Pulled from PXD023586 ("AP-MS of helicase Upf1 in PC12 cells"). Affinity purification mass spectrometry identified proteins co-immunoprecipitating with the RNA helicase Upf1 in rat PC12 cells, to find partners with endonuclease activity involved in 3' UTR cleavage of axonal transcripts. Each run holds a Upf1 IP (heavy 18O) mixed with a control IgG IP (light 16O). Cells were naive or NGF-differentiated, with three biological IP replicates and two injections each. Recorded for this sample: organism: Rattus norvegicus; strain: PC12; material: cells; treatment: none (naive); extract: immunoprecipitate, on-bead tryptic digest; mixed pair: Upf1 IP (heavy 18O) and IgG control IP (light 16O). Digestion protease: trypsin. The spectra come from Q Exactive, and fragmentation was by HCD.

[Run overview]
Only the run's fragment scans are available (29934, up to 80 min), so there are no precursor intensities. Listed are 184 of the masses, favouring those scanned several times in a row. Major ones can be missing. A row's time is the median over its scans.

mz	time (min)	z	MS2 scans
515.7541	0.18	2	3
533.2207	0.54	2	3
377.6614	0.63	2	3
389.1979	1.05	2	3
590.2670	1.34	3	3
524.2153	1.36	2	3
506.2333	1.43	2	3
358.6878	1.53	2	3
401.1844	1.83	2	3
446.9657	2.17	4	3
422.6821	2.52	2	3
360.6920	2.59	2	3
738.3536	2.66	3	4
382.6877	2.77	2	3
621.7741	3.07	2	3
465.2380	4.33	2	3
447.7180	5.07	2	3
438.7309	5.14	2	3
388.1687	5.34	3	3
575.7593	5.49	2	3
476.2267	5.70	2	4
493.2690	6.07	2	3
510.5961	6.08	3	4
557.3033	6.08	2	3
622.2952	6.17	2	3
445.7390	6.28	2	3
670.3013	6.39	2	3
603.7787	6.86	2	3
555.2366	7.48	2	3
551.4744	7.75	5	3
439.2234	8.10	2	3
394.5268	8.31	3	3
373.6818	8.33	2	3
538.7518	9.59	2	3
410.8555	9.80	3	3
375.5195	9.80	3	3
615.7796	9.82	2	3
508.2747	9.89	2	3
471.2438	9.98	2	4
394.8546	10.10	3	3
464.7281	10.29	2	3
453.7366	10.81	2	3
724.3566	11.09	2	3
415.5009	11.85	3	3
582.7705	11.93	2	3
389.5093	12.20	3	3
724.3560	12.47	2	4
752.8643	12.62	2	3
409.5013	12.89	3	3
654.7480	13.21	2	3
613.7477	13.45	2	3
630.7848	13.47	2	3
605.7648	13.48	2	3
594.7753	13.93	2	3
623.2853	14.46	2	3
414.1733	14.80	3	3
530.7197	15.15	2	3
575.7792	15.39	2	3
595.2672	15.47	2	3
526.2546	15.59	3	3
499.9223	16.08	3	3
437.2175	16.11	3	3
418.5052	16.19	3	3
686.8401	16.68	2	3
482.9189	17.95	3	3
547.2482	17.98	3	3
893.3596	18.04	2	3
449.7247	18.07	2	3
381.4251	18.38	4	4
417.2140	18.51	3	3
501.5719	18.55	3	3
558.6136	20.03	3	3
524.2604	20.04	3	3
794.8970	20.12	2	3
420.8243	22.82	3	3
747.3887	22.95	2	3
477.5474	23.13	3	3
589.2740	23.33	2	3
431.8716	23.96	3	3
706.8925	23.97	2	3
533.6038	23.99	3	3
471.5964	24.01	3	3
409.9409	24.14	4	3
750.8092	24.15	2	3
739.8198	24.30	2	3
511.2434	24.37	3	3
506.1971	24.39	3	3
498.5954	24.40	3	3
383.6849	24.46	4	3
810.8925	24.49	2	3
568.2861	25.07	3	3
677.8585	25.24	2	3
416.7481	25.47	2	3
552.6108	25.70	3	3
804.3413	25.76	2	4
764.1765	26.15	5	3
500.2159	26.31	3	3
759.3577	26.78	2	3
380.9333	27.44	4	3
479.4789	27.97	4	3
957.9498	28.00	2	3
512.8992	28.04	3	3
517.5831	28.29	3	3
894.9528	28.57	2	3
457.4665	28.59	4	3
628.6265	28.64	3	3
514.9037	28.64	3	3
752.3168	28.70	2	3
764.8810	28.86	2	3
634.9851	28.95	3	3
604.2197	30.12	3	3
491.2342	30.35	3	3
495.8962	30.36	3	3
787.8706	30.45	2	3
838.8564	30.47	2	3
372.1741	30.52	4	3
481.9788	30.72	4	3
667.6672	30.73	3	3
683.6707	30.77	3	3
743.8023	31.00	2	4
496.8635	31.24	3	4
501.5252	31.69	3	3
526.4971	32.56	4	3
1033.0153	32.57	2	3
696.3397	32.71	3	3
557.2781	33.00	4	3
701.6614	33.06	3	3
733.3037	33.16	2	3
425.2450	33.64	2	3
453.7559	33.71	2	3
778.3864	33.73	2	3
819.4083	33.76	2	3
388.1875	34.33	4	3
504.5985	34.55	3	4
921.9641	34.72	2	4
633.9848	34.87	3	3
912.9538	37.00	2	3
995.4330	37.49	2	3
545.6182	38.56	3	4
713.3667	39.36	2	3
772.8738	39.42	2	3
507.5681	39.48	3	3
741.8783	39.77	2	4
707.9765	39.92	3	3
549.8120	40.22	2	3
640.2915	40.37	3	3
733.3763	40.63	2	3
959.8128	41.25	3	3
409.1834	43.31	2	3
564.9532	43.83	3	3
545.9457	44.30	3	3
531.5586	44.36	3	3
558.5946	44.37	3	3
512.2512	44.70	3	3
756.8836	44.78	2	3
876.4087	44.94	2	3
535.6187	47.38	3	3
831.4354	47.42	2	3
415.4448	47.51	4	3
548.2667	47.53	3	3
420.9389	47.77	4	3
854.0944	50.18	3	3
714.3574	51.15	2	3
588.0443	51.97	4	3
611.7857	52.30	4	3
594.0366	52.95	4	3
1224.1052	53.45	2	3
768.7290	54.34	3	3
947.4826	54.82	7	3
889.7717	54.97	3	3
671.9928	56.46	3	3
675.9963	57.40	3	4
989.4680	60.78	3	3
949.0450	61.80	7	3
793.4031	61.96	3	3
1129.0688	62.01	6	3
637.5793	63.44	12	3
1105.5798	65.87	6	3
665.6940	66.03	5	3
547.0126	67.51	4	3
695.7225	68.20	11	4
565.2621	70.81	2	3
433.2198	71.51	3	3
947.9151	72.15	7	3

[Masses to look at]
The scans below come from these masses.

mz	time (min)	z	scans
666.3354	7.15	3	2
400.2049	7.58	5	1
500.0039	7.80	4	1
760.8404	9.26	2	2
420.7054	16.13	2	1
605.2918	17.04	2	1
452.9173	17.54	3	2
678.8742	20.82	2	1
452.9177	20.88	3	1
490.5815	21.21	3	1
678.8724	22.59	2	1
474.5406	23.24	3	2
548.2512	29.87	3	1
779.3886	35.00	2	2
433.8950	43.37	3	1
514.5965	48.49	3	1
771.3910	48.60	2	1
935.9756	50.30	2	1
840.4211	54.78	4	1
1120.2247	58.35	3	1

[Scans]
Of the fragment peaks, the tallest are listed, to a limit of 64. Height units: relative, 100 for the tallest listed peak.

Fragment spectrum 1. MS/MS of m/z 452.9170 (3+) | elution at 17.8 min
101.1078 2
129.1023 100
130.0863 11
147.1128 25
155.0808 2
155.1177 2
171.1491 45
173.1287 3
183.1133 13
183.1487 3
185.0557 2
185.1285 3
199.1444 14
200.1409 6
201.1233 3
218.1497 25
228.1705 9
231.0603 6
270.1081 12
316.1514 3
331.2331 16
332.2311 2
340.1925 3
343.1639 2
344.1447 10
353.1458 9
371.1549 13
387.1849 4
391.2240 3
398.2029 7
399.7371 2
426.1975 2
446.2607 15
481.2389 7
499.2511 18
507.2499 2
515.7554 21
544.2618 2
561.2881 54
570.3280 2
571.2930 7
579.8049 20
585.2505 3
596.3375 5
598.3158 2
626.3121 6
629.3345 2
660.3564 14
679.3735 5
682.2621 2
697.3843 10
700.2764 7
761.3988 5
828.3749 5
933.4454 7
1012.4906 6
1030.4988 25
Peak identities: {"147.1128": "y1 +K", "218.1497": "y2 +A", "331.2331": "y3 +I", "446.2607": "y4 +D", "561.2881": "y5 +N[Deamidated]", "660.3564": "y6 +V", "761.3988": "y7 +T", "933.4454": "y9 +GD", "1030.4988": "y10 +P", "515.7554": "y10++", "579.8049": "y11++ +K", "629.3345": "y12++ +V", "199.1444": "b2 +VV", "596.3375": "b6", "697.3843": "b7 +T", "129.1023": "y1-H2O", "130.0863": "y1-NH3", "200.1409": "y2-H2O", "201.1233": "y2-NH3", "544.2618": "y5-NH3", "1012.4906": "y10-H2O", "507.2499": "y10-NH3++", "571.2930": "y11-NH3++", "155.1177": "b3-H2O++", "679.3735": "b7-H2O", "340.1925": "b7-H2O++", "171.1491": "a2", "155.0808": "internal PG", "185.1285": "internal IA", "228.1705": "internal VK", "231.0603": "internal N[Deamidated]D", "270.1081": "internal PGD", "316.1514": "internal DTV", "344.1447": "internal N[Deamidated]DI", "371.1549": "internal PGDT", "398.2029": "internal KPGD", "585.2505": "internal PGDTVN[Deamidated]", "101.1078": "imm. K"}
Proposed sequence: VVKPGDTVN[Deamidated]DIAK (confidence 99%)

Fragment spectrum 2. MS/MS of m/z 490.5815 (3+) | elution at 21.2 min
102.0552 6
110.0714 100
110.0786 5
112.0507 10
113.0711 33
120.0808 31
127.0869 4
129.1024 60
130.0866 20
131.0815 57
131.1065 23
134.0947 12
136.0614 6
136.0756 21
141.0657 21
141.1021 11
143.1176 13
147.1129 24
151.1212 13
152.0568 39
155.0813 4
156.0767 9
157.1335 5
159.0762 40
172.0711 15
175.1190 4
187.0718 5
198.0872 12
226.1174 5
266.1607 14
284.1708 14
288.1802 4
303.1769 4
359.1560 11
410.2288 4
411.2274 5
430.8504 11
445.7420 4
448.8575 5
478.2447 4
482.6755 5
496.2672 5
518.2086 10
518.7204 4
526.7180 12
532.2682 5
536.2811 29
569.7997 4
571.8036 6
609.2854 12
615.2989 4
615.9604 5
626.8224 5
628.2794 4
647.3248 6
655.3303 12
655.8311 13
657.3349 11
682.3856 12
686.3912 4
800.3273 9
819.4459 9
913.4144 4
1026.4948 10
Peak identities: {"147.1129": "y1 +K", "284.1708": "y2 +H", "682.3856": "y6", "819.4459": "y7 +H", "410.2288": "y7++", "445.7420": "y8++ +A", "496.2672": "y9++ +T", "569.7997": "y10++ +F", "626.8224": "y11++ +N", "655.3303": "y12++ +G", "159.0762": "b2 +GT", "129.1024": "y1-H2O", "130.0866": "y1-NH3", "266.1607": "y2-H2O", "141.0657": "b2-H2O", "198.0872": "b3-H2O", "131.0815": "a2", "172.0711": "internal GN", "110.0714": "imm. H", "120.0808": "imm. F", "655.8311": "y12++ isotope"}
Proposed sequence: GTGNFTAHGDIIHK with an M+2 precursor (confidence 75%); or GTGN[Deamidated]FTAHGDIIHK with an M+1 precursor (confidence 10%)
Either deamidation, or the instrument picked a heavier isotope.

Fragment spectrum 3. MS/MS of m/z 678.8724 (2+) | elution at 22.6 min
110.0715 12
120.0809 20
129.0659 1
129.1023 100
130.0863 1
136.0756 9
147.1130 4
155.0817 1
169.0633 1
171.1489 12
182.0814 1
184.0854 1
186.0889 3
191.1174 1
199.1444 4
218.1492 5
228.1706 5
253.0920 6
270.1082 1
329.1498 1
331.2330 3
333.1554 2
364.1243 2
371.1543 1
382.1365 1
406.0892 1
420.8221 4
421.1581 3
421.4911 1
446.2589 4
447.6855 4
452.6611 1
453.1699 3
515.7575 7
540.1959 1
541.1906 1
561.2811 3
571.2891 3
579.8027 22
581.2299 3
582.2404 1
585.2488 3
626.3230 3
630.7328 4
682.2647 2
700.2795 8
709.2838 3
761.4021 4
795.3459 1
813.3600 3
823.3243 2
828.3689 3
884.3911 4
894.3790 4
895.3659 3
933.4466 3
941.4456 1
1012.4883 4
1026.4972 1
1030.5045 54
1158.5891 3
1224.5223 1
The same neutral mass as scan 1, in a different charge state, but 5 min later. Shared peaks include scan 1's y3, y4, y5, y7, y9, y10, y10++ and y11++.
Peak identities: {"147.1130": "y1 +K", "218.1492": "y2 +A", "331.2330": "y3 +I", "446.2589": "y4 +D", "561.2811": "y5 +N[Deamidated]", "761.4021": "y7 +TV", "933.4466": "y9 +GD", "1030.5045": "y10 +P", "515.7575": "y10++", "1158.5891": "y11 +K", "579.8027": "y11++", "199.1444": "b2 +VV", "1026.4972": "b10", "129.1023": "y1-H2O", "130.0863": "y1-NH3", "1012.4883": "y10-H2O", "571.2891": "y11-NH3++", "171.1489": "a2", "270.1082": "internal PGD", "371.1543": "internal PGDT", "585.2488": "internal PGDTVN[Deamidated]"}
Proposed sequence: VVKPGDTVN[Deamidated]DIAK (confidence 98%)

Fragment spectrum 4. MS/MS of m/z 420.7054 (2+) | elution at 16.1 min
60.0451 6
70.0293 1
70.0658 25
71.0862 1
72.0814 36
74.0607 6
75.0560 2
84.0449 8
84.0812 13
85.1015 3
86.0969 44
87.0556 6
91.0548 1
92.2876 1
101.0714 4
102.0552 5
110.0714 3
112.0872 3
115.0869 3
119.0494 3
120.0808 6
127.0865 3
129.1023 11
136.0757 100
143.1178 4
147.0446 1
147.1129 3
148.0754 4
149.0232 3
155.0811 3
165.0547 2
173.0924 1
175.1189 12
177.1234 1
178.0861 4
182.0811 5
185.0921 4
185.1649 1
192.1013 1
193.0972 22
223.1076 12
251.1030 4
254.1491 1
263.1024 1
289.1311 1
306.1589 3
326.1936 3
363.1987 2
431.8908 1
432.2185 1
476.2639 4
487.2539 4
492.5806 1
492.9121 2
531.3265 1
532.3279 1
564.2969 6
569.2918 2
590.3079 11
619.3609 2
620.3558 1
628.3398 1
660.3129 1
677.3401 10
Peak identities: {"175.1189": "y1 +R", "306.1589": "y2 +M", "476.2639": "y4 +GI", "590.3079": "y5 +N", "677.3401": "y6 +S", "251.1030": "b2 +YS", "289.1311": "y2-NH3", "660.3129": "y6-NH3", "223.1076": "a2", "60.0451": "imm. S", "86.0969": "imm. L/I", "87.0556": "imm. N", "112.0872": "imm. R-NH3", "136.0757": "imm. Y"}
Proposed sequence: YSNGIMR (confidence 70%)

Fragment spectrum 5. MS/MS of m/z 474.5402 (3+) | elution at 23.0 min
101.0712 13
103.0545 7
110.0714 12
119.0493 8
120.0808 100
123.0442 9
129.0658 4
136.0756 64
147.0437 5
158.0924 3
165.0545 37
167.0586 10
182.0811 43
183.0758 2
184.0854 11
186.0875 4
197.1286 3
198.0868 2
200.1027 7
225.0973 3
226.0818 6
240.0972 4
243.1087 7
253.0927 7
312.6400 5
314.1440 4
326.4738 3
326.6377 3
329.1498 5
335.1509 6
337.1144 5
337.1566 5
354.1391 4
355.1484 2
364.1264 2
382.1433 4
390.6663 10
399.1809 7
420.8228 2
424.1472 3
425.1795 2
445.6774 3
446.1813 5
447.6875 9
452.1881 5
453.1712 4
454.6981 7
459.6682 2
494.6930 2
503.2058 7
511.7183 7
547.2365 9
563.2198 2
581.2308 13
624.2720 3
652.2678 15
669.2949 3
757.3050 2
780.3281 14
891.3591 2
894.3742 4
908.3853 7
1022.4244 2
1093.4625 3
Peak identities: {"182.0811": "y1 +Y", "329.1498": "y2 +F", "200.1027": "b2 +AQ", "452.1881": "b4 +HD", "581.2308": "b5 +E", "652.2678": "b6 +A", "326.6377": "b6++", "780.3281": "b7 +Q", "390.6663": "b7++", "908.3853": "b8 +Q", "454.6981": "b8++", "1022.4244": "b9 +N", "511.7183": "b9++", "1093.4625": "b10 +A", "547.2365": "b10++", "183.0758": "b2-NH3", "563.2198": "b5-H2O", "891.3591": "b8-NH3", "446.1813": "b8-NH3++", "503.2058": "b9-NH3++", "624.2720": "a6", "158.0924": "internal NA-CO", "186.0875": "internal NA", "225.0973": "internal HD-CO", "243.1087": "internal QN", "253.0927": "internal HD", "314.1440": "internal QNA", "453.1712": "internal HDEA", "101.0712": "imm. Q", "110.0714": "imm. H", "120.0808": "imm. F", "136.0756": "imm. Y"}
Proposed sequence: AQHDEAQQNAFY (confidence 99%)

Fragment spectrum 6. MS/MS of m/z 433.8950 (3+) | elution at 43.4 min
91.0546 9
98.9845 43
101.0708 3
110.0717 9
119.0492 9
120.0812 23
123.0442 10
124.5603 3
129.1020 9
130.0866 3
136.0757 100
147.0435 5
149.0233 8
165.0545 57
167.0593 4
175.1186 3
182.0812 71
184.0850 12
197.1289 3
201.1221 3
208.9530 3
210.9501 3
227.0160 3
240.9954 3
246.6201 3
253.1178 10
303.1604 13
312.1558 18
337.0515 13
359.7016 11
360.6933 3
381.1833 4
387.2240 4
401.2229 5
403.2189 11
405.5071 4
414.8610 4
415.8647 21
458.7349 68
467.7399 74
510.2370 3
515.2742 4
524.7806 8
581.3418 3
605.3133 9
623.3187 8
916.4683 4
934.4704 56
Peak identities: {"182.0812": "y1 +Y", "253.1178": "y2 +A", "510.2370": "b4", "623.3187": "b5 +L", "360.6933": "b6++ +P", "934.4704": "b8 +VD", "467.7399": "b8++", "246.6201": "b4-H2O++", "605.3133": "b5-H2O", "303.1604": "b5-H2O++", "401.2229": "b7-H2O++", "916.4683": "b8-H2O", "458.7349": "b8-H2O++", "515.2742": "b9-H2O++", "197.1289": "internal PV", "312.1558": "internal PVD", "110.0717": "imm. H", "136.0757": "imm. Y"}
Proposed sequence: ESHRLPVDIAY (confidence 99%)

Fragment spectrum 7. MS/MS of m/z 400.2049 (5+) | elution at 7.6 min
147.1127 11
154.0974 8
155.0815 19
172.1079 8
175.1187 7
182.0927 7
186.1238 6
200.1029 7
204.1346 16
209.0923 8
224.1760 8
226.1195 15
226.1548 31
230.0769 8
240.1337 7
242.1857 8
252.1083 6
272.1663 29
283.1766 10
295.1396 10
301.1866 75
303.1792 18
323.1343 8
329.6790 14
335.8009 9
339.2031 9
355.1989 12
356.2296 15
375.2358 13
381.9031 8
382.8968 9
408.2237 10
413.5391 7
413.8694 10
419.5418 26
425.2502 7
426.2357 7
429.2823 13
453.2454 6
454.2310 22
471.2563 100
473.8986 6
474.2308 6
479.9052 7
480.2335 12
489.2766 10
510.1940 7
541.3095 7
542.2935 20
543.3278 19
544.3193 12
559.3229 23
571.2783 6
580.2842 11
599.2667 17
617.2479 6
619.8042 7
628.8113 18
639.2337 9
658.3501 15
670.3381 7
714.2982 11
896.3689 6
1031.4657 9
Peak identities: {"147.1127": "y1 +K", "204.1346": "y2 +G", "301.1866": "y3 +P", "429.2823": "y4 +K", "543.3278": "y5 +N", "272.1663": "y5++", "658.3501": "y6 +N[Deamidated]", "329.6790": "y6++", "1031.4657": "y9 +EED", "580.2842": "y10++ +K", "628.8113": "y11++ +P", "419.5418": "y11+++", "242.1857": "b2 +KL", "356.2296": "b3 +N", "471.2563": "b4 +N[Deamidated]", "542.2935": "b5 +A", "186.1238": "y2-H2O", "283.1766": "y3-H2O", "571.2783": "y10-H2O++", "619.8042": "y11-H2O++", "224.1760": "b2-H2O", "339.2031": "b3-NH3", "453.2454": "b4-H2O", "454.2310": "b4-NH3", "155.0815": "internal PG", "172.1079": "internal AQ-CO", "200.1029": "internal AQ", "226.1548": "internal PK", "230.0769": "internal NN[Deamidated]", "355.1989": "internal PKE", "425.2502": "internal QAPK", "426.2357": "internal APKE", "599.2667": "internal PKEED", "714.2982": "internal PKEEDN[Deamidated]"}
Proposed sequence: KLNN[Deamidated]AQAPKEEDN[Deamidated]NKPGK (confidence 85%); or KLNN[Deamidated]AQAPKEEDNN[Deamidated]KPGK (confidence 5%); or KLN[Deamidated]NAQAPKEEDN[Deamidated]NKPGK (confidence 5%)
Too few site-determining ions to place the modification firmly.

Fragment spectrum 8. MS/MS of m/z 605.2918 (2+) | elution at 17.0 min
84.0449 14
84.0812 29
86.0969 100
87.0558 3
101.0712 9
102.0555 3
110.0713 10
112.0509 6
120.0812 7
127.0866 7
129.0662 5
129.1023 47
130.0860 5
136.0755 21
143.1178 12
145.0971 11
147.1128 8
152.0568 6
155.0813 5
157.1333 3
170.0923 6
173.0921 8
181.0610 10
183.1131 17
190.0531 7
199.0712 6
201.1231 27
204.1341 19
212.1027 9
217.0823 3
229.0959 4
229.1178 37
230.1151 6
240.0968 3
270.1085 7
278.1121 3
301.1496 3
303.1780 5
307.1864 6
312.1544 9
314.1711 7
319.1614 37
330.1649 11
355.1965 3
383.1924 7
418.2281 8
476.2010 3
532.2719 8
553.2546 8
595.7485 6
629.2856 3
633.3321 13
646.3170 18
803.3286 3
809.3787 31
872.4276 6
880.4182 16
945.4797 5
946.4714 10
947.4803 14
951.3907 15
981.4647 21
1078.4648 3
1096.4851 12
Peak identities: {"147.1128": "y1 +K", "204.1341": "y2 +G", "319.1614": "y3 +N[Deamidated]", "418.2281": "y4 +V", "532.2719": "y5 +N", "646.3170": "y6 +N", "809.3787": "y7 +Y", "880.4182": "y8 +A", "981.4647": "y9 +T", "1096.4851": "y10 +D", "229.1178": "b2 +ID", "330.1649": "b3 +T", "129.1023": "y1-H2O", "130.0860": "y1-NH3", "301.1496": "y3-H2O", "629.2856": "y6-NH3", "312.1544": "b3-H2O", "383.1924": "b4-H2O", "201.1231": "a2", "145.0971": "internal TA-CO", "155.0813": "internal TA-H2O", "173.0921": "internal TA", "199.0712": "internal DT-H2O", "217.0823": "internal DT", "278.1121": "internal YN", "84.0812": "imm. K-NH3", "86.0969": "imm. L/I", "87.0558": "imm. N", "136.0755": "imm. Y"}
Proposed sequence: IDTAYNNVN[Deamidated]GK (confidence 99%)

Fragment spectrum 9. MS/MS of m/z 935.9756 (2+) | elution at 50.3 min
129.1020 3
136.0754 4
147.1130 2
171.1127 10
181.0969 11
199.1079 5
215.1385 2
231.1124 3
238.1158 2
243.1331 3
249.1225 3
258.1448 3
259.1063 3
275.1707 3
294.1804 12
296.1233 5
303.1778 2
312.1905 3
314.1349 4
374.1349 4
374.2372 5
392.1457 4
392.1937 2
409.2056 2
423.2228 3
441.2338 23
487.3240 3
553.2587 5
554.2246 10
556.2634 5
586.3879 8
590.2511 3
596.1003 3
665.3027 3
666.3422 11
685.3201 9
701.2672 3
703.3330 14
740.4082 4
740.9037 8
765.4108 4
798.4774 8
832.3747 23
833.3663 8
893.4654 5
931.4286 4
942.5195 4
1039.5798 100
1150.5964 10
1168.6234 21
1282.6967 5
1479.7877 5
Peak identities: {"147.1130": "y1 +K", "275.1707": "y2 +Q", "374.2372": "y3 +V", "487.3240": "y4 +I", "586.3879": "y5 +V", "798.4774": "y7 +PD", "942.5195": "y9 +GS", "1039.5798": "y10 +P", "1168.6234": "y11 +E", "1479.7877": "y14 +PTL", "740.4082": "y14++", "392.1457": "b3 +EFD", "590.2511": "b5 +PT", "703.3330": "b6 +L", "832.3747": "b7 +E", "129.1020": "y1-H2O", "258.1448": "y2-NH3", "1150.5964": "y11-H2O", "259.1063": "b2-H2O", "374.1349": "b3-H2O", "685.3201": "b6-H2O", "249.1225": "a2", "171.1127": "internal PT-CO", "181.0969": "internal PT-H2O", "199.1079": "internal PT", "215.1385": "internal TL", "243.1331": "internal LE", "294.1804": "internal PTL-H2O", "296.1233": "internal DPT-H2O", "312.1905": "internal PTL", "314.1349": "internal DPT", "441.2338": "internal PTLE", "553.2587": "internal PGSPDV"}
Proposed sequence: EFDPTLEPGSPDVIVQK (confidence 99%)

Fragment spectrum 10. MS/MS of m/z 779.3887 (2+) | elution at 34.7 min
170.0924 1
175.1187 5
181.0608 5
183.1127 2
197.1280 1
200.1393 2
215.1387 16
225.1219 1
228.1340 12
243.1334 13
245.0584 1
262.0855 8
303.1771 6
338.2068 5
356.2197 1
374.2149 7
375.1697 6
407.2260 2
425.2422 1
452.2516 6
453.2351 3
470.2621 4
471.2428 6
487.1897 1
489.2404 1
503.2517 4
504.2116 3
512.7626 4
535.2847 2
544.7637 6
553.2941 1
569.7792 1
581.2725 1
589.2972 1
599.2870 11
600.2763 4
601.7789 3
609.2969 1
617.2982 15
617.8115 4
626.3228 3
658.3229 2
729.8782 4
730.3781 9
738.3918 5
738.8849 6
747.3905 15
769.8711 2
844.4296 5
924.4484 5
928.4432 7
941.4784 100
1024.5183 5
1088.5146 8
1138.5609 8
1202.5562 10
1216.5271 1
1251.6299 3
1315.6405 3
Peak identities: {"175.1187": "y1 +R", "303.1771": "y2 +Q", "374.2149": "y3 +A", "503.2517": "y4 +E", "730.3781": "y6 +LN", "844.4296": "y7 +N", "471.2428": "y8++ +P", "1088.5146": "y9 +M[Oxidation]", "544.7637": "y9++", "1202.5562": "y10 +N", "601.7789": "y10++", "1315.6405": "y11 +L", "658.3229": "y11++", "243.1334": "b2 +EI", "356.2197": "b3 +L", "470.2621": "b4 +N", "617.2982": "b5 +M[Oxidation]", "941.4784": "b8 +PNL", "1024.5183": "y9-CH4SO", "512.7626": "y9-CH4SO++", "1138.5609": "y10-CH4SO", "569.7792": "y10-CH4SO++", "626.3228": "y11-CH4SO++", "225.1219": "b2-H2O", "338.2068": "b3-H2O", "452.2516": "b4-H2O", "453.2351": "b4-NH3", "553.2941": "b5-CH4SO", "599.2870": "b5-H2O", "600.2763": "b5-NH3", "924.4484": "b8-NH3", "215.1387": "a2", "589.2972": "a5", "747.3905": "prec-CH4SO++", "200.1393": "internal LN-CO", "228.1340": "internal LN", "262.0855": "internal NM[Oxidation]", "375.1697": "internal LNM[Oxidation]"}
Proposed sequence: EILNM[Oxidation]PNLNEAQR (confidence 99%)

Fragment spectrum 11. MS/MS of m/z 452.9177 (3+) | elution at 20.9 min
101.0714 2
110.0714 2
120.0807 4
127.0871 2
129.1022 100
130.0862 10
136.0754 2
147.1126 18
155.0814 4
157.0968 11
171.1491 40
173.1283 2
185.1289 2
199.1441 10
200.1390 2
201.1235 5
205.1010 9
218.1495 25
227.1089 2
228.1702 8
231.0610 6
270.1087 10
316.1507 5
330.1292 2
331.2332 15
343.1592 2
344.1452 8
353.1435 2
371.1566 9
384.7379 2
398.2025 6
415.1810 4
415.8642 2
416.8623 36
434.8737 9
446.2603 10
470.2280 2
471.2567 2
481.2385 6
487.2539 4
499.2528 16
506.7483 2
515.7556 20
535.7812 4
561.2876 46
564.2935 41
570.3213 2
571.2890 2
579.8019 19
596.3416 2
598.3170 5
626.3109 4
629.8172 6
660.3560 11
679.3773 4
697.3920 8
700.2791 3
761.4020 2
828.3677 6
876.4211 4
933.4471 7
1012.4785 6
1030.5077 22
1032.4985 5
Same neutral mass as scan 3, in a different charge state, but 2 min earlier. Recurring here: that scan's y3, y4, y5, y7, y9, y10, y10++ and y11++.
Peak identities: {"147.1126": "y1 +K", "218.1495": "y2 +A", "331.2332": "y3 +I", "446.2603": "y4 +D", "561.2876": "y5 +N[Deamidated]", "660.3560": "y6 +V", "761.4020": "y7 +T", "933.4471": "y9 +GD", "1030.5077": "y10 +P", "515.7556": "y10++", "579.8019": "y11++ +K", "199.1441": "b2 +VV", "596.3416": "b6", "697.3920": "b7 +T", "129.1022": "y1-H2O", "130.0862": "y1-NH3", "200.1390": "y2-H2O", "201.1235": "y2-NH3", "506.7483": "y10-H2O++", "571.2890": "y11-NH3++", "679.3773": "b7-H2O", "171.1491": "a2", "127.0871": "internal PG-CO", "155.0814": "internal PG", "185.1289": "internal IA", "228.1702": "internal VK", "231.0610": "internal N[Deamidated]D", "270.1087": "internal PGD", "316.1507": "internal DTV", "330.1292": "internal VN[Deamidated]D", "344.1452": "internal N[Deamidated]DI", "371.1566": "internal PGDT", "398.2025": "internal KPGD", "415.1810": "internal N[Deamidated]DIA"}
Proposed sequence: VVKPGDTVN[Deamidated]DIAK (confidence 99%)

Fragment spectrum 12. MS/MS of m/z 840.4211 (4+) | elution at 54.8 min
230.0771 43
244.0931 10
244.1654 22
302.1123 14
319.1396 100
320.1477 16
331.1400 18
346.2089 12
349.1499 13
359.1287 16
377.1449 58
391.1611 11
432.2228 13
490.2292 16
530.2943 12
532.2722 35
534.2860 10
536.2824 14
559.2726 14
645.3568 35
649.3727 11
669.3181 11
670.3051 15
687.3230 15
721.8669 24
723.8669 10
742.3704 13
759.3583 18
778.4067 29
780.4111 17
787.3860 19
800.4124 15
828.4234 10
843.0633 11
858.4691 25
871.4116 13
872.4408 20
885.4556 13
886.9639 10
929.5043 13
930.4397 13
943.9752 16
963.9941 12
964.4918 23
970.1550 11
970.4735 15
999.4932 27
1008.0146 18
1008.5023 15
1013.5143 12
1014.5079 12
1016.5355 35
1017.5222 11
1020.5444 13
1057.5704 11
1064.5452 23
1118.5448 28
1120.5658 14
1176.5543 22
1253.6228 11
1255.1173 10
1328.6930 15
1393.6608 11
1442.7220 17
Peak identities: {"244.1654": "y2 +PK", "530.2943": "y5 +SQA", "759.3583": "y7 +ND", "872.4408": "y8 +L", "1328.6930": "y12", "964.4918": "y18++", "1120.5658": "y21++ +PSQ", "319.1396": "b3 +NGF", "432.2228": "b4 +I", "1118.5448": "b10", "930.4397": "b17++", "302.1123": "b3-NH3"}
Proposed sequence: NGFIQSLKDDPSQSN[Deamidated]NLLGEAQKLNDSQAPK with an M+1 precursor (confidence 40%); or NGFIQSLKDDPSQSNN[Deamidated]LLGEAQKLNDSQAPK with an M+1 precursor (confidence 30%); or NGFIQSLKDDPSQ[Deamidated]SNNLLGEAQKLNDSQAPK with an M+1 precursor (confidence 15%)

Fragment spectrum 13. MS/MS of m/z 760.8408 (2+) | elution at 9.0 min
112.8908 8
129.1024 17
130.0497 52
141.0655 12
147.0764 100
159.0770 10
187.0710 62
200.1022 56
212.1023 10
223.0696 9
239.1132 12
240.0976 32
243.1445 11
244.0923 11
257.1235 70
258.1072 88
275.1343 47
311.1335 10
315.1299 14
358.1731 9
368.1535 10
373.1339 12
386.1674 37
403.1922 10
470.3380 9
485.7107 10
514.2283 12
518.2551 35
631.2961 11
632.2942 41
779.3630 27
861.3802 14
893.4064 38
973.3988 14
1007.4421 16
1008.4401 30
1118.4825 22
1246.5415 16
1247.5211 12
Peak identities: {"147.0764": "y1 +Q", "275.1343": "y2 +Q", "518.2551": "y4 +KD", "632.2942": "y5 +N", "779.3630": "y6 +F", "893.4064": "y7 +N", "1007.4421": "y8 +N", "187.0710": "b2 +AD", "258.1072": "b3 +A", "386.1674": "b4 +Q", "514.2283": "b5 +Q", "1246.5415": "b11", "130.0497": "y1-NH3", "257.1235": "y2-H2O", "373.1339": "y3-NH3", "1118.4825": "y9-NH3", "240.0976": "b3-H2O", "368.1535": "b4-H2O", "159.0770": "a2", "358.1731": "a4", "200.1022": "internal AQ", "243.1445": "internal NK", "244.0923": "internal DQ", "315.1299": "internal DAQ"}
Proposed sequence: ADAQQNNFNKDQQ (confidence 99%)

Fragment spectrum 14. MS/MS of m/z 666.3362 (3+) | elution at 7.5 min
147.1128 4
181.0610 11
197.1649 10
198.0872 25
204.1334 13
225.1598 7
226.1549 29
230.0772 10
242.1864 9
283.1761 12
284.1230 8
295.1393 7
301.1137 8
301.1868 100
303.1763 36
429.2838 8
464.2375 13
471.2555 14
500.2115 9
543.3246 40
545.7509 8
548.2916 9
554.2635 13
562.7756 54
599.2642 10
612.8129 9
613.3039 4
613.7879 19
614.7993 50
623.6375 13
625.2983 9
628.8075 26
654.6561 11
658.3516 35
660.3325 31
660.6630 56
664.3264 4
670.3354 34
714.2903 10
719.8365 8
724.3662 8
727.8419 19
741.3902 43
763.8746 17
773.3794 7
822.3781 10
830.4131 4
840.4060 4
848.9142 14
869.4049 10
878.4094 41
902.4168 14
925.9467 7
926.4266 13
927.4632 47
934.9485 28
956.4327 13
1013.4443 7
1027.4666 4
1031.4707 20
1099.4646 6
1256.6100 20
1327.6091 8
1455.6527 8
Same neutral mass as scan 7, in a different charge state and at about the same time. The peaks in common include that scan's y1, y2, y3, y4, y5, y6, y9 and y11++.
Peak identities: {"147.1128": "y1 +K", "204.1334": "y2 +G", "301.1868": "y3 +P", "429.2838": "y4 +K", "543.3246": "y5 +N", "658.3516": "y6 +N[Deamidated]", "773.3794": "y7 +D", "902.4168": "y8 +E", "1031.4707": "y9 +E", "1256.6100": "y11 +PK", "628.8075": "y11++", "664.3264": "y12++ +A", "763.8746": "y14++ +AQ", "878.4094": "y16++ +NN[Deamidated]", "934.9485": "y17++ +L", "623.6375": "y17+++", "242.1864": "b2 +KL", "471.2555": "b4 +NN[Deamidated]", "741.3902": "b7 +AQA", "548.2916": "b10++ +PKE", "612.8129": "b11++ +E", "727.8419": "b13++ +DN[Deamidated]", "848.9142": "b15++ +NK", "925.9467": "b17++ +PG", "283.1761": "y3-H2O", "1013.4443": "y9-H2O", "719.8365": "y13-NH3++", "869.4049": "y16-H2O++", "225.1598": "b2-NH3", "724.3662": "b7-NH3", "840.4060": "b15-NH3++", "660.3325": "prec-H2O+++", "660.6630": "prec-NH3+++", "226.1549": "internal PK", "230.0772": "internal NN[Deamidated]", "301.1137": "internal NN[Deamidated]A", "599.2642": "internal PKEED", "714.2903": "internal PKEEDN[Deamidated]"}
Proposed sequence: KLNN[Deamidated]AQAPKEEDN[Deamidated]NKPGK (confidence 80%); or KLN[Deamidated]NAQAPKEEDN[Deamidated]NKPGK (confidence 20%)
Too few site-determining ions to place the modification firmly.

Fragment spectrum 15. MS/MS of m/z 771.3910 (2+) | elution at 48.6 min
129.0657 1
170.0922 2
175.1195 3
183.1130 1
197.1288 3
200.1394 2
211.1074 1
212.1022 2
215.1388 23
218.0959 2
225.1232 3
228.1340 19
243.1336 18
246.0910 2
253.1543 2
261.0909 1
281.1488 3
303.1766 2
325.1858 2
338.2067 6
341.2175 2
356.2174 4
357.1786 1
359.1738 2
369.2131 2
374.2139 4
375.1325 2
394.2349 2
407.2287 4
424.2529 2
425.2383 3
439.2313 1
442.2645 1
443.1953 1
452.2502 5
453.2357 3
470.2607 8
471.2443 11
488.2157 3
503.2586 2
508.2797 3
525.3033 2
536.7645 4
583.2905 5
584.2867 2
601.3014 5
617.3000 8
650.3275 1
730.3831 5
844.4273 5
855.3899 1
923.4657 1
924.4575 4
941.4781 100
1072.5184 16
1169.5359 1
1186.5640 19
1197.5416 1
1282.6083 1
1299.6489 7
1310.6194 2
Relative to scan 10, this peptide measures about 16.00 Da lighter. Recurring here: that scan's b4, y1, y2, y3, y4, y6, y7 and y8++. Moved by the same mass, divided by the ion's charge: scan 10's b5 to 601.3014, y9 to 1072.5184, y9++ to 536.7645, y10 to 1186.5640, y11 to 1299.6489.
Peak identities: {"175.1195": "y1 +R", "303.1766": "y2 +Q", "374.2139": "y3 +A", "503.2586": "y4 +E", "617.3000": "y5 +N", "730.3831": "y6 +L", "844.4273": "y7 +N", "941.4781": "y8 +P", "471.2443": "y8++", "1072.5184": "y9 +M", "536.7645": "y9++", "1186.5640": "y10 +N", "1299.6489": "y11 +L", "650.3275": "y11++", "243.1336": "b2 +EI", "356.2174": "b3 +L", "470.2607": "b4 +N", "601.3014": "b5 +M", "357.1786": "y6-NH3++", "923.4657": "y8-H2O", "924.4575": "y8-NH3", "1169.5359": "y10-NH3", "225.1232": "b2-H2O", "338.2067": "b3-H2O", "452.2502": "b4-H2O", "453.2357": "b4-NH3", "583.2905": "b5-H2O", "215.1388": "a2", "442.2645": "a4", "200.1394": "internal LN-CO", "212.1022": "internal PN", "218.0959": "internal NM-CO", "228.1340": "internal LN", "246.0910": "internal NM", "325.1858": "internal PNL", "341.2175": "internal ILN", "359.1738": "internal LNM", "439.2313": "internal PNLN"}
Proposed sequence: EILNMPNLNEAQR (confidence 99%)

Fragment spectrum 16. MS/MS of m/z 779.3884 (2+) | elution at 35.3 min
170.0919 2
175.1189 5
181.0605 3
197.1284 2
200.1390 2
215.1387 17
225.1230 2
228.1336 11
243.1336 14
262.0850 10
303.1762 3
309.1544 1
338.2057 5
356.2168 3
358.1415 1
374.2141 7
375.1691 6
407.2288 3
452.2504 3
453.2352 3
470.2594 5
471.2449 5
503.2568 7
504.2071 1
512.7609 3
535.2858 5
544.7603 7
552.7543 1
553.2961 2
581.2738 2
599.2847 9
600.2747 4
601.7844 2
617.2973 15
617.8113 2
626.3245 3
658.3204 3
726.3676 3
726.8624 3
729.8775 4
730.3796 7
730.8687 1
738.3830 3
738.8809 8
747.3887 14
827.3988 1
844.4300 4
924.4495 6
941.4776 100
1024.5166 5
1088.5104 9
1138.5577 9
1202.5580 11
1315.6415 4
The same precursor as scan 10. Shared peaks include that scan's y7, y8++, y9, y9++, y10, y10++, y11 and y11++.
Peak identities: {"175.1189": "y1 +R", "303.1762": "y2 +Q", "374.2141": "y3 +A", "503.2568": "y4 +E", "730.3796": "y6 +LN", "844.4300": "y7 +N", "471.2449": "y8++ +P", "1088.5104": "y9 +M[Oxidation]", "544.7603": "y9++", "1202.5580": "y10 +N", "601.7844": "y10++", "1315.6415": "y11 +L", "658.3204": "y11++", "243.1336": "b2 +EI", "356.2168": "b3 +L", "470.2594": "b4 +N", "617.2973": "b5 +M[Oxidation]", "941.4776": "b8 +PNL", "827.3988": "y7-NH3", "1024.5166": "y9-CH4SO", "512.7609": "y9-CH4SO++", "1138.5577": "y10-CH4SO", "626.3245": "y11-CH4SO++", "225.1230": "b2-H2O", "338.2057": "b3-H2O", "452.2504": "b4-H2O", "453.2352": "b4-NH3", "553.2961": "b5-CH4SO", "599.2847": "b5-H2O", "600.2747": "b5-NH3", "924.4495": "b8-NH3", "215.1387": "a2", "747.3887": "prec-CH4SO++", "200.1390": "internal LN-CO", "228.1336": "internal LN", "262.0850": "internal NM[Oxidation]", "375.1691": "internal LNM[Oxidation]"}
Proposed sequence: EILNM[Oxidation]PNLNEAQR (confidence 99%)

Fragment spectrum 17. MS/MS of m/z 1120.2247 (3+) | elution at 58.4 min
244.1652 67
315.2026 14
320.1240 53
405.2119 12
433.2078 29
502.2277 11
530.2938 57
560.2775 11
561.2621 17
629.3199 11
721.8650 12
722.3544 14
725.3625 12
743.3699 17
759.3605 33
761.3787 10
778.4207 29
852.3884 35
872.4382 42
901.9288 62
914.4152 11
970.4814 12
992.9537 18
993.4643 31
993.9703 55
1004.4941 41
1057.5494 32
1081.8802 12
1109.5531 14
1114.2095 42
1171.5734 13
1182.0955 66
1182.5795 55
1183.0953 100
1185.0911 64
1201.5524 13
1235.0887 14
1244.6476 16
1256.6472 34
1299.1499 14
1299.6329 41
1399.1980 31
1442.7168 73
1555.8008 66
Peak identities: {"244.1652": "y2 +PK", "315.2026": "y3 +A", "530.2938": "y5 +SQ", "759.3605": "y7 +ND", "872.4382": "y8 +L", "1235.0887": "y23++", "1299.1499": "y24++ +K", "1399.1980": "y26++ +SL", "320.1240": "b3 +N[Deamidated]GF", "433.2078": "b4 +I", "561.2621": "b5 +Q", "761.3787": "b7 +SL", "1004.4941": "b9 +KD", "560.2775": "b10++ +D", "743.3699": "b7-H2O", "405.2119": "a4", "1114.2095": "prec-NH3+++"}
Proposed sequence: N[Deamidated]GFIQSLKDDPSQSNNLLGEAQKLNDSQAPK with an M+1 precursor (confidence 90%)

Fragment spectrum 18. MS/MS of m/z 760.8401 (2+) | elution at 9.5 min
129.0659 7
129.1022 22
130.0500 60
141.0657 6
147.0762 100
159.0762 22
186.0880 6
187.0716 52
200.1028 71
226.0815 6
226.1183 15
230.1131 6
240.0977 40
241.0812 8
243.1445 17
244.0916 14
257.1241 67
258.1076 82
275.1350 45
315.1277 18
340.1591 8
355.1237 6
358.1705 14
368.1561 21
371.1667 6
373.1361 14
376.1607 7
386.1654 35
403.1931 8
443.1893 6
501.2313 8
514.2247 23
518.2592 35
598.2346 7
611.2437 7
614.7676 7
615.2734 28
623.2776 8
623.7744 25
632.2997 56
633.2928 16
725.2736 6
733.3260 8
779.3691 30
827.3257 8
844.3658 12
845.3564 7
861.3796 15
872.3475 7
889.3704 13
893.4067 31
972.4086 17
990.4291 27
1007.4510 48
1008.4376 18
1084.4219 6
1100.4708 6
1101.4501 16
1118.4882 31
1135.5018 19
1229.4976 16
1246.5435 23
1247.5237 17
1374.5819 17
The same precursor as scan 13. The peaks in common include that scan's b11, y1, y2, y4, y5, y6, y7 and y8.
Peak identities: {"147.0762": "y1 +Q", "275.1350": "y2 +Q", "518.2592": "y4 +KD", "632.2997": "y5 +N", "779.3691": "y6 +F", "893.4067": "y7 +N", "1007.4510": "y8 +N", "1135.5018": "y9 +Q", "187.0716": "b2 +AD", "258.1076": "b3 +A", "386.1654": "b4 +Q", "514.2247": "b5 +Q", "889.3704": "b8 +NNF", "1246.5435": "b11 +NKD", "623.7744": "b11++", "129.0659": "y1-H2O", "130.0500": "y1-NH3", "257.1241": "y2-H2O", "373.1361": "y3-NH3", "501.2313": "y4-NH3", "615.2734": "y5-NH3", "990.4291": "y8-NH3", "1118.4882": "y9-NH3", "623.2776": "y10-H2O++", "240.0977": "b3-H2O", "368.1561": "b4-H2O", "611.2437": "b6-NH3", "725.2736": "b7-NH3", "872.3475": "b8-NH3", "614.7676": "b11-H2O++", "159.0762": "a2", "230.1131": "a3", "358.1705": "a4", "861.3796": "a8", "200.1028": "internal AQ", "243.1445": "internal NK", "244.0916": "internal DQ", "315.1277": "internal DAQ", "371.1667": "internal QQN", "376.1607": "internal NNF", "443.1893": "internal DAQQ"}
Proposed sequence: ADAQQNNFNKDQQ (confidence 99%)

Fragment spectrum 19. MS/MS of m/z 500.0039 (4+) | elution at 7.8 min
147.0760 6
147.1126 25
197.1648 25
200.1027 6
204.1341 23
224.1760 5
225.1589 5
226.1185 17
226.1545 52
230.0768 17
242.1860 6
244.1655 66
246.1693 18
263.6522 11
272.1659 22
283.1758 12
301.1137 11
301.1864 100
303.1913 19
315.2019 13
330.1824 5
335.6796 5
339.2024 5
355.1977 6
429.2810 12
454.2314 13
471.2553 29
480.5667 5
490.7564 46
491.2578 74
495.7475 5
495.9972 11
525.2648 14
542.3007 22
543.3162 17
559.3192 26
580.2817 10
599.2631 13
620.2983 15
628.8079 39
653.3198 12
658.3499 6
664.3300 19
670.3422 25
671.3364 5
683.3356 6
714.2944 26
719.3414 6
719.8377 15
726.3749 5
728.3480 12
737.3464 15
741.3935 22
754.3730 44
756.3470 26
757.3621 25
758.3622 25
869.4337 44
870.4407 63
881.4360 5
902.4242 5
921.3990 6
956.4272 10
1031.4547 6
Peak identities: {"147.1126": "y1 +K", "204.1341": "y2 +G", "301.1864": "y3 +P", "429.2810": "y4 +K", "272.1659": "y5++ +N", "658.3499": "y6 +N[Deamidated]", "902.4242": "y8 +ED", "1031.4547": "y9 +E", "580.2817": "y10++ +K", "628.8079": "y11++ +P", "664.3300": "y12++ +A", "242.1860": "b2 +KL", "471.2553": "b4 +NN[Deamidated]", "335.6796": "b6++ +AQ", "741.3935": "b7 +A", "283.1758": "y3-H2O", "263.6522": "y5-NH3++", "756.3470": "y7-NH3", "620.2983": "y11-NH3++", "719.8377": "y13-NH3++", "224.1760": "b2-H2O", "225.1589": "b2-NH3", "339.2024": "b3-NH3", "454.2314": "b4-NH3", "525.2648": "b5-NH3", "653.3198": "b6-NH3", "495.7475": "prec-NH3++++", "200.1027": "internal AQ", "226.1545": "internal PK", "230.0768": "internal NN[Deamidated]", "301.1137": "internal NN[Deamidated]A", "355.1977": "internal PKE", "599.2631": "internal PKEED", "714.2944": "internal PKEEDN[Deamidated]", "495.9972": "prec-NH3++++ isotope"}
Proposed sequence: KLNN[Deamidated]AQAPKEEDN[Deamidated]NKPGK (confidence 50%); or KLN[Deamidated]NAQAPKEEDN[Deamidated]NKPGK (confidence 35%); or KLNN[Deamidated]AQAPKEEDNN[Deamidated]KPGK (confidence 10%); or KLN[Deamidated]NAQAPKEEDNN[Deamidated]KPGK (confidence 5%)
Too few site-determining ions to place the modification firmly.

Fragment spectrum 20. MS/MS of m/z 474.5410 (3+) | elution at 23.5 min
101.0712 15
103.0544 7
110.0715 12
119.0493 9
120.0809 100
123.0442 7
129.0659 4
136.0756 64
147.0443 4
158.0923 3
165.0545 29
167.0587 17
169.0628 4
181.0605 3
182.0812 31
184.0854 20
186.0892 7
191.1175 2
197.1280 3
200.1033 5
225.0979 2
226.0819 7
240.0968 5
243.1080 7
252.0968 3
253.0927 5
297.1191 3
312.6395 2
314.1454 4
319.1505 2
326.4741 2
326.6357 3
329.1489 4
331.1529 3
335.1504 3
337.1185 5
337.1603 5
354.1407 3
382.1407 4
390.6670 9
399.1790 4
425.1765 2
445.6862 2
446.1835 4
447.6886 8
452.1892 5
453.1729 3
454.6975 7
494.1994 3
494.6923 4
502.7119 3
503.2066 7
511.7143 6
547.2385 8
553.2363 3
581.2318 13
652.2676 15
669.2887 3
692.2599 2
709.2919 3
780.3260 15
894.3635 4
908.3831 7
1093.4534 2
The same precursor as scan 5. Shared peaks include that scan's b7++, b8, b8++, b9++, b10, b10++, y1 and y2.
Peak identities: {"182.0812": "y1 +Y", "329.1489": "y2 +F", "200.1033": "b2 +AQ", "337.1603": "b3 +H", "452.1892": "b4 +D", "581.2318": "b5 +E", "652.2676": "b6 +A", "326.6357": "b6++", "780.3260": "b7 +Q", "390.6670": "b7++", "908.3831": "b8 +Q", "454.6975": "b8++", "511.7143": "b9++ +N", "1093.4534": "b10 +A", "547.2385": "b10++", "319.1505": "b3-H2O", "445.6862": "b8-H2O++", "446.1835": "b8-NH3++", "502.7119": "b9-H2O++", "503.2066": "b9-NH3++", "553.2363": "a5", "158.0923": "internal NA-CO", "186.0892": "internal NA", "225.0979": "internal HD-CO", "243.1080": "internal QN", "253.0927": "internal HD", "314.1454": "internal QNA", "453.1729": "internal HDEA", "101.0712": "imm. Q", "110.0715": "imm. H", "120.0809": "imm. F", "136.0756": "imm. Y"}
Proposed sequence: AQHDEAQQNAFY (confidence 99%)

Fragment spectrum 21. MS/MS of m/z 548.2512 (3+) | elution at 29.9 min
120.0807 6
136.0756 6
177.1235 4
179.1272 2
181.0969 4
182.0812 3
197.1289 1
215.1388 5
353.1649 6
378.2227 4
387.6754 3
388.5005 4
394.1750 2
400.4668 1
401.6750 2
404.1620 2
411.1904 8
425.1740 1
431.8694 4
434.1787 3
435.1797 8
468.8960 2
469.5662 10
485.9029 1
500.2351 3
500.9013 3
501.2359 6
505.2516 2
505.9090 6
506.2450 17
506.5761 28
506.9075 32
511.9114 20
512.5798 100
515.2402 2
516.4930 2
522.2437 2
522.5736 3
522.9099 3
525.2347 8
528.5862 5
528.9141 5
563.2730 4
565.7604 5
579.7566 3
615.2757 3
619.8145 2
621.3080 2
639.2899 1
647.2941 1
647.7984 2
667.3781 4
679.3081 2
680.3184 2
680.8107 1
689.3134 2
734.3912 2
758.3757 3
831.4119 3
Peak identities: none made
Proposed sequence: no reliable match

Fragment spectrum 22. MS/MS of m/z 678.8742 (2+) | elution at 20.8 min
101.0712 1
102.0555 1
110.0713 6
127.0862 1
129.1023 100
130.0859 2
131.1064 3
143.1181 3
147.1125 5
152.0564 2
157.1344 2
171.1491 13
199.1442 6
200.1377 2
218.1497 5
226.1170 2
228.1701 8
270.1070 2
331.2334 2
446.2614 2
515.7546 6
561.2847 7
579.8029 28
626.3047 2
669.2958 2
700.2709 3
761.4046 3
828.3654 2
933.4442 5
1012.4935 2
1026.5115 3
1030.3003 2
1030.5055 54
The same neutral mass as scan 11, in a different charge state and at about the same time. The peaks in common include scan 11's y3, y4, y5, y7, y9, y10, y10++ and y11++.
Peak identities: {"147.1125": "y1 +K", "218.1497": "y2 +A", "331.2334": "y3 +I", "446.2614": "y4 +D", "561.2847": "y5 +N[Deamidated]", "761.4046": "y7 +TV", "933.4442": "y9 +GD", "1030.5055": "y10 +P", "515.7546": "y10++", "579.8029": "y11++ +K", "199.1442": "b2 +VV", "1026.5115": "b10", "129.1023": "y1-H2O", "130.0859": "y1-NH3", "200.1377": "y2-H2O", "1012.4935": "y10-H2O", "171.1491": "a2", "228.1701": "internal VK", "270.1070": "internal PGD"}
Proposed sequence: VVKPGDTVN[Deamidated]DIAK (confidence 99%)

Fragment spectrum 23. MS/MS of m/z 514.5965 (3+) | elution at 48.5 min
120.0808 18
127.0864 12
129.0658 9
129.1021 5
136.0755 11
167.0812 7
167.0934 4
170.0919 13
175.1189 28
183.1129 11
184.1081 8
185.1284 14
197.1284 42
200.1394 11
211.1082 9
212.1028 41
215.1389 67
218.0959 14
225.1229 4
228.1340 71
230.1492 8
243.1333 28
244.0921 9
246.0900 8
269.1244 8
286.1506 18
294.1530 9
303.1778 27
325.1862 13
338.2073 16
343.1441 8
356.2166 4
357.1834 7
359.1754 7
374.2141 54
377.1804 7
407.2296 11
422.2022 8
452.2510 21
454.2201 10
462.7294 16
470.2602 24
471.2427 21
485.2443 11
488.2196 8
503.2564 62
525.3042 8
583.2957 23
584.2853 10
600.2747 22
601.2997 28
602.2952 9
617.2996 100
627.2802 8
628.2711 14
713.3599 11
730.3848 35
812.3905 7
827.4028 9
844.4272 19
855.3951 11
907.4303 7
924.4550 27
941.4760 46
The same neutral mass as scan 15, at another charge and at about the same time. The peaks in common include that scan's y2, y3, y4, y5, y6, y7, y8 and y8++.
Peak identities: {"175.1189": "y1 +R", "303.1778": "y2 +Q", "374.2141": "y3 +A", "503.2564": "y4 +E", "617.2996": "y5 +N", "730.3848": "y6 +L", "844.4272": "y7 +N", "941.4760": "y8 +P", "471.2427": "y8++", "243.1333": "b2 +EI", "356.2166": "b3 +L", "470.2602": "b4 +N", "601.2997": "b5 +M", "812.3905": "b7 +PN", "286.1506": "y2-NH3", "357.1834": "y3-NH3", "485.2443": "y4-H2O", "600.2747": "y5-NH3", "713.3599": "y6-NH3", "827.4028": "y7-NH3", "924.4550": "y8-NH3", "462.7294": "y8-NH3++", "225.1229": "b2-H2O", "338.2073": "b3-H2O", "452.2510": "b4-H2O", "583.2957": "b5-H2O", "215.1389": "a2", "184.1081": "internal PN-CO", "200.1394": "internal LN-CO", "212.1028": "internal PN", "218.0959": "internal NM-CO", "228.1340": "internal LN", "244.0921": "internal NE", "246.0900": "internal NM", "325.1862": "internal PNL", "343.1441": "internal NMP", "359.1754": "internal LNM"}
Proposed sequence: EILNMPNLNEAQR (confidence 99%)

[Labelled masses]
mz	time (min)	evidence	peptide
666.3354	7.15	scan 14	KLNN[Deamidated]AQAPKEEDN[Deamidated]NKPGK (site uncertain)
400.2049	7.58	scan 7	KLNN[Deamidated]AQAPKEEDN[Deamidated]NKPGK (site uncertain)
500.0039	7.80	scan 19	KLNN[Deamidated]AQAPKEEDN[Deamidated]NKPGK (site uncertain)
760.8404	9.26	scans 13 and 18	ADAQQNNFNKDQQ
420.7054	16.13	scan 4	YSNGIMR (uncertain)
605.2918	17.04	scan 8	IDTAYNNVN[Deamidated]GK
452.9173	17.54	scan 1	VVKPGDTVN[Deamidated]DIAK
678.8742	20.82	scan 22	VVKPGDTVN[Deamidated]DIAK
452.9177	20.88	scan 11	VVKPGDTVN[Deamidated]DIAK
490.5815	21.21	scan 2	GTGNFTAHGDIIHK with an M+2 precursor (uncertain)
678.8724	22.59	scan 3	VVKPGDTVN[Deamidated]DIAK
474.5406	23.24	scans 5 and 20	AQHDEAQQNAFY
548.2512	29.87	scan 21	unassigned
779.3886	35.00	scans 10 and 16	EILNM[Oxidation]PNLNEAQR
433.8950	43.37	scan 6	ESHRLPVDIAY
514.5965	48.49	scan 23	EILNMPNLNEAQR
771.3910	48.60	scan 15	EILNMPNLNEAQR
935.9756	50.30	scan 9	EFDPTLEPGSPDVIVQK
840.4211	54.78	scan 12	NGFIQSLKDDPSQSN[Deamidated]NLLGEAQKLNDSQAPK with an M+1 precursor (uncertain)
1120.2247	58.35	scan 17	N[Deamidated]GFIQSLKDDPSQSNNLLGEAQKLNDSQAPK with an M+1 precursor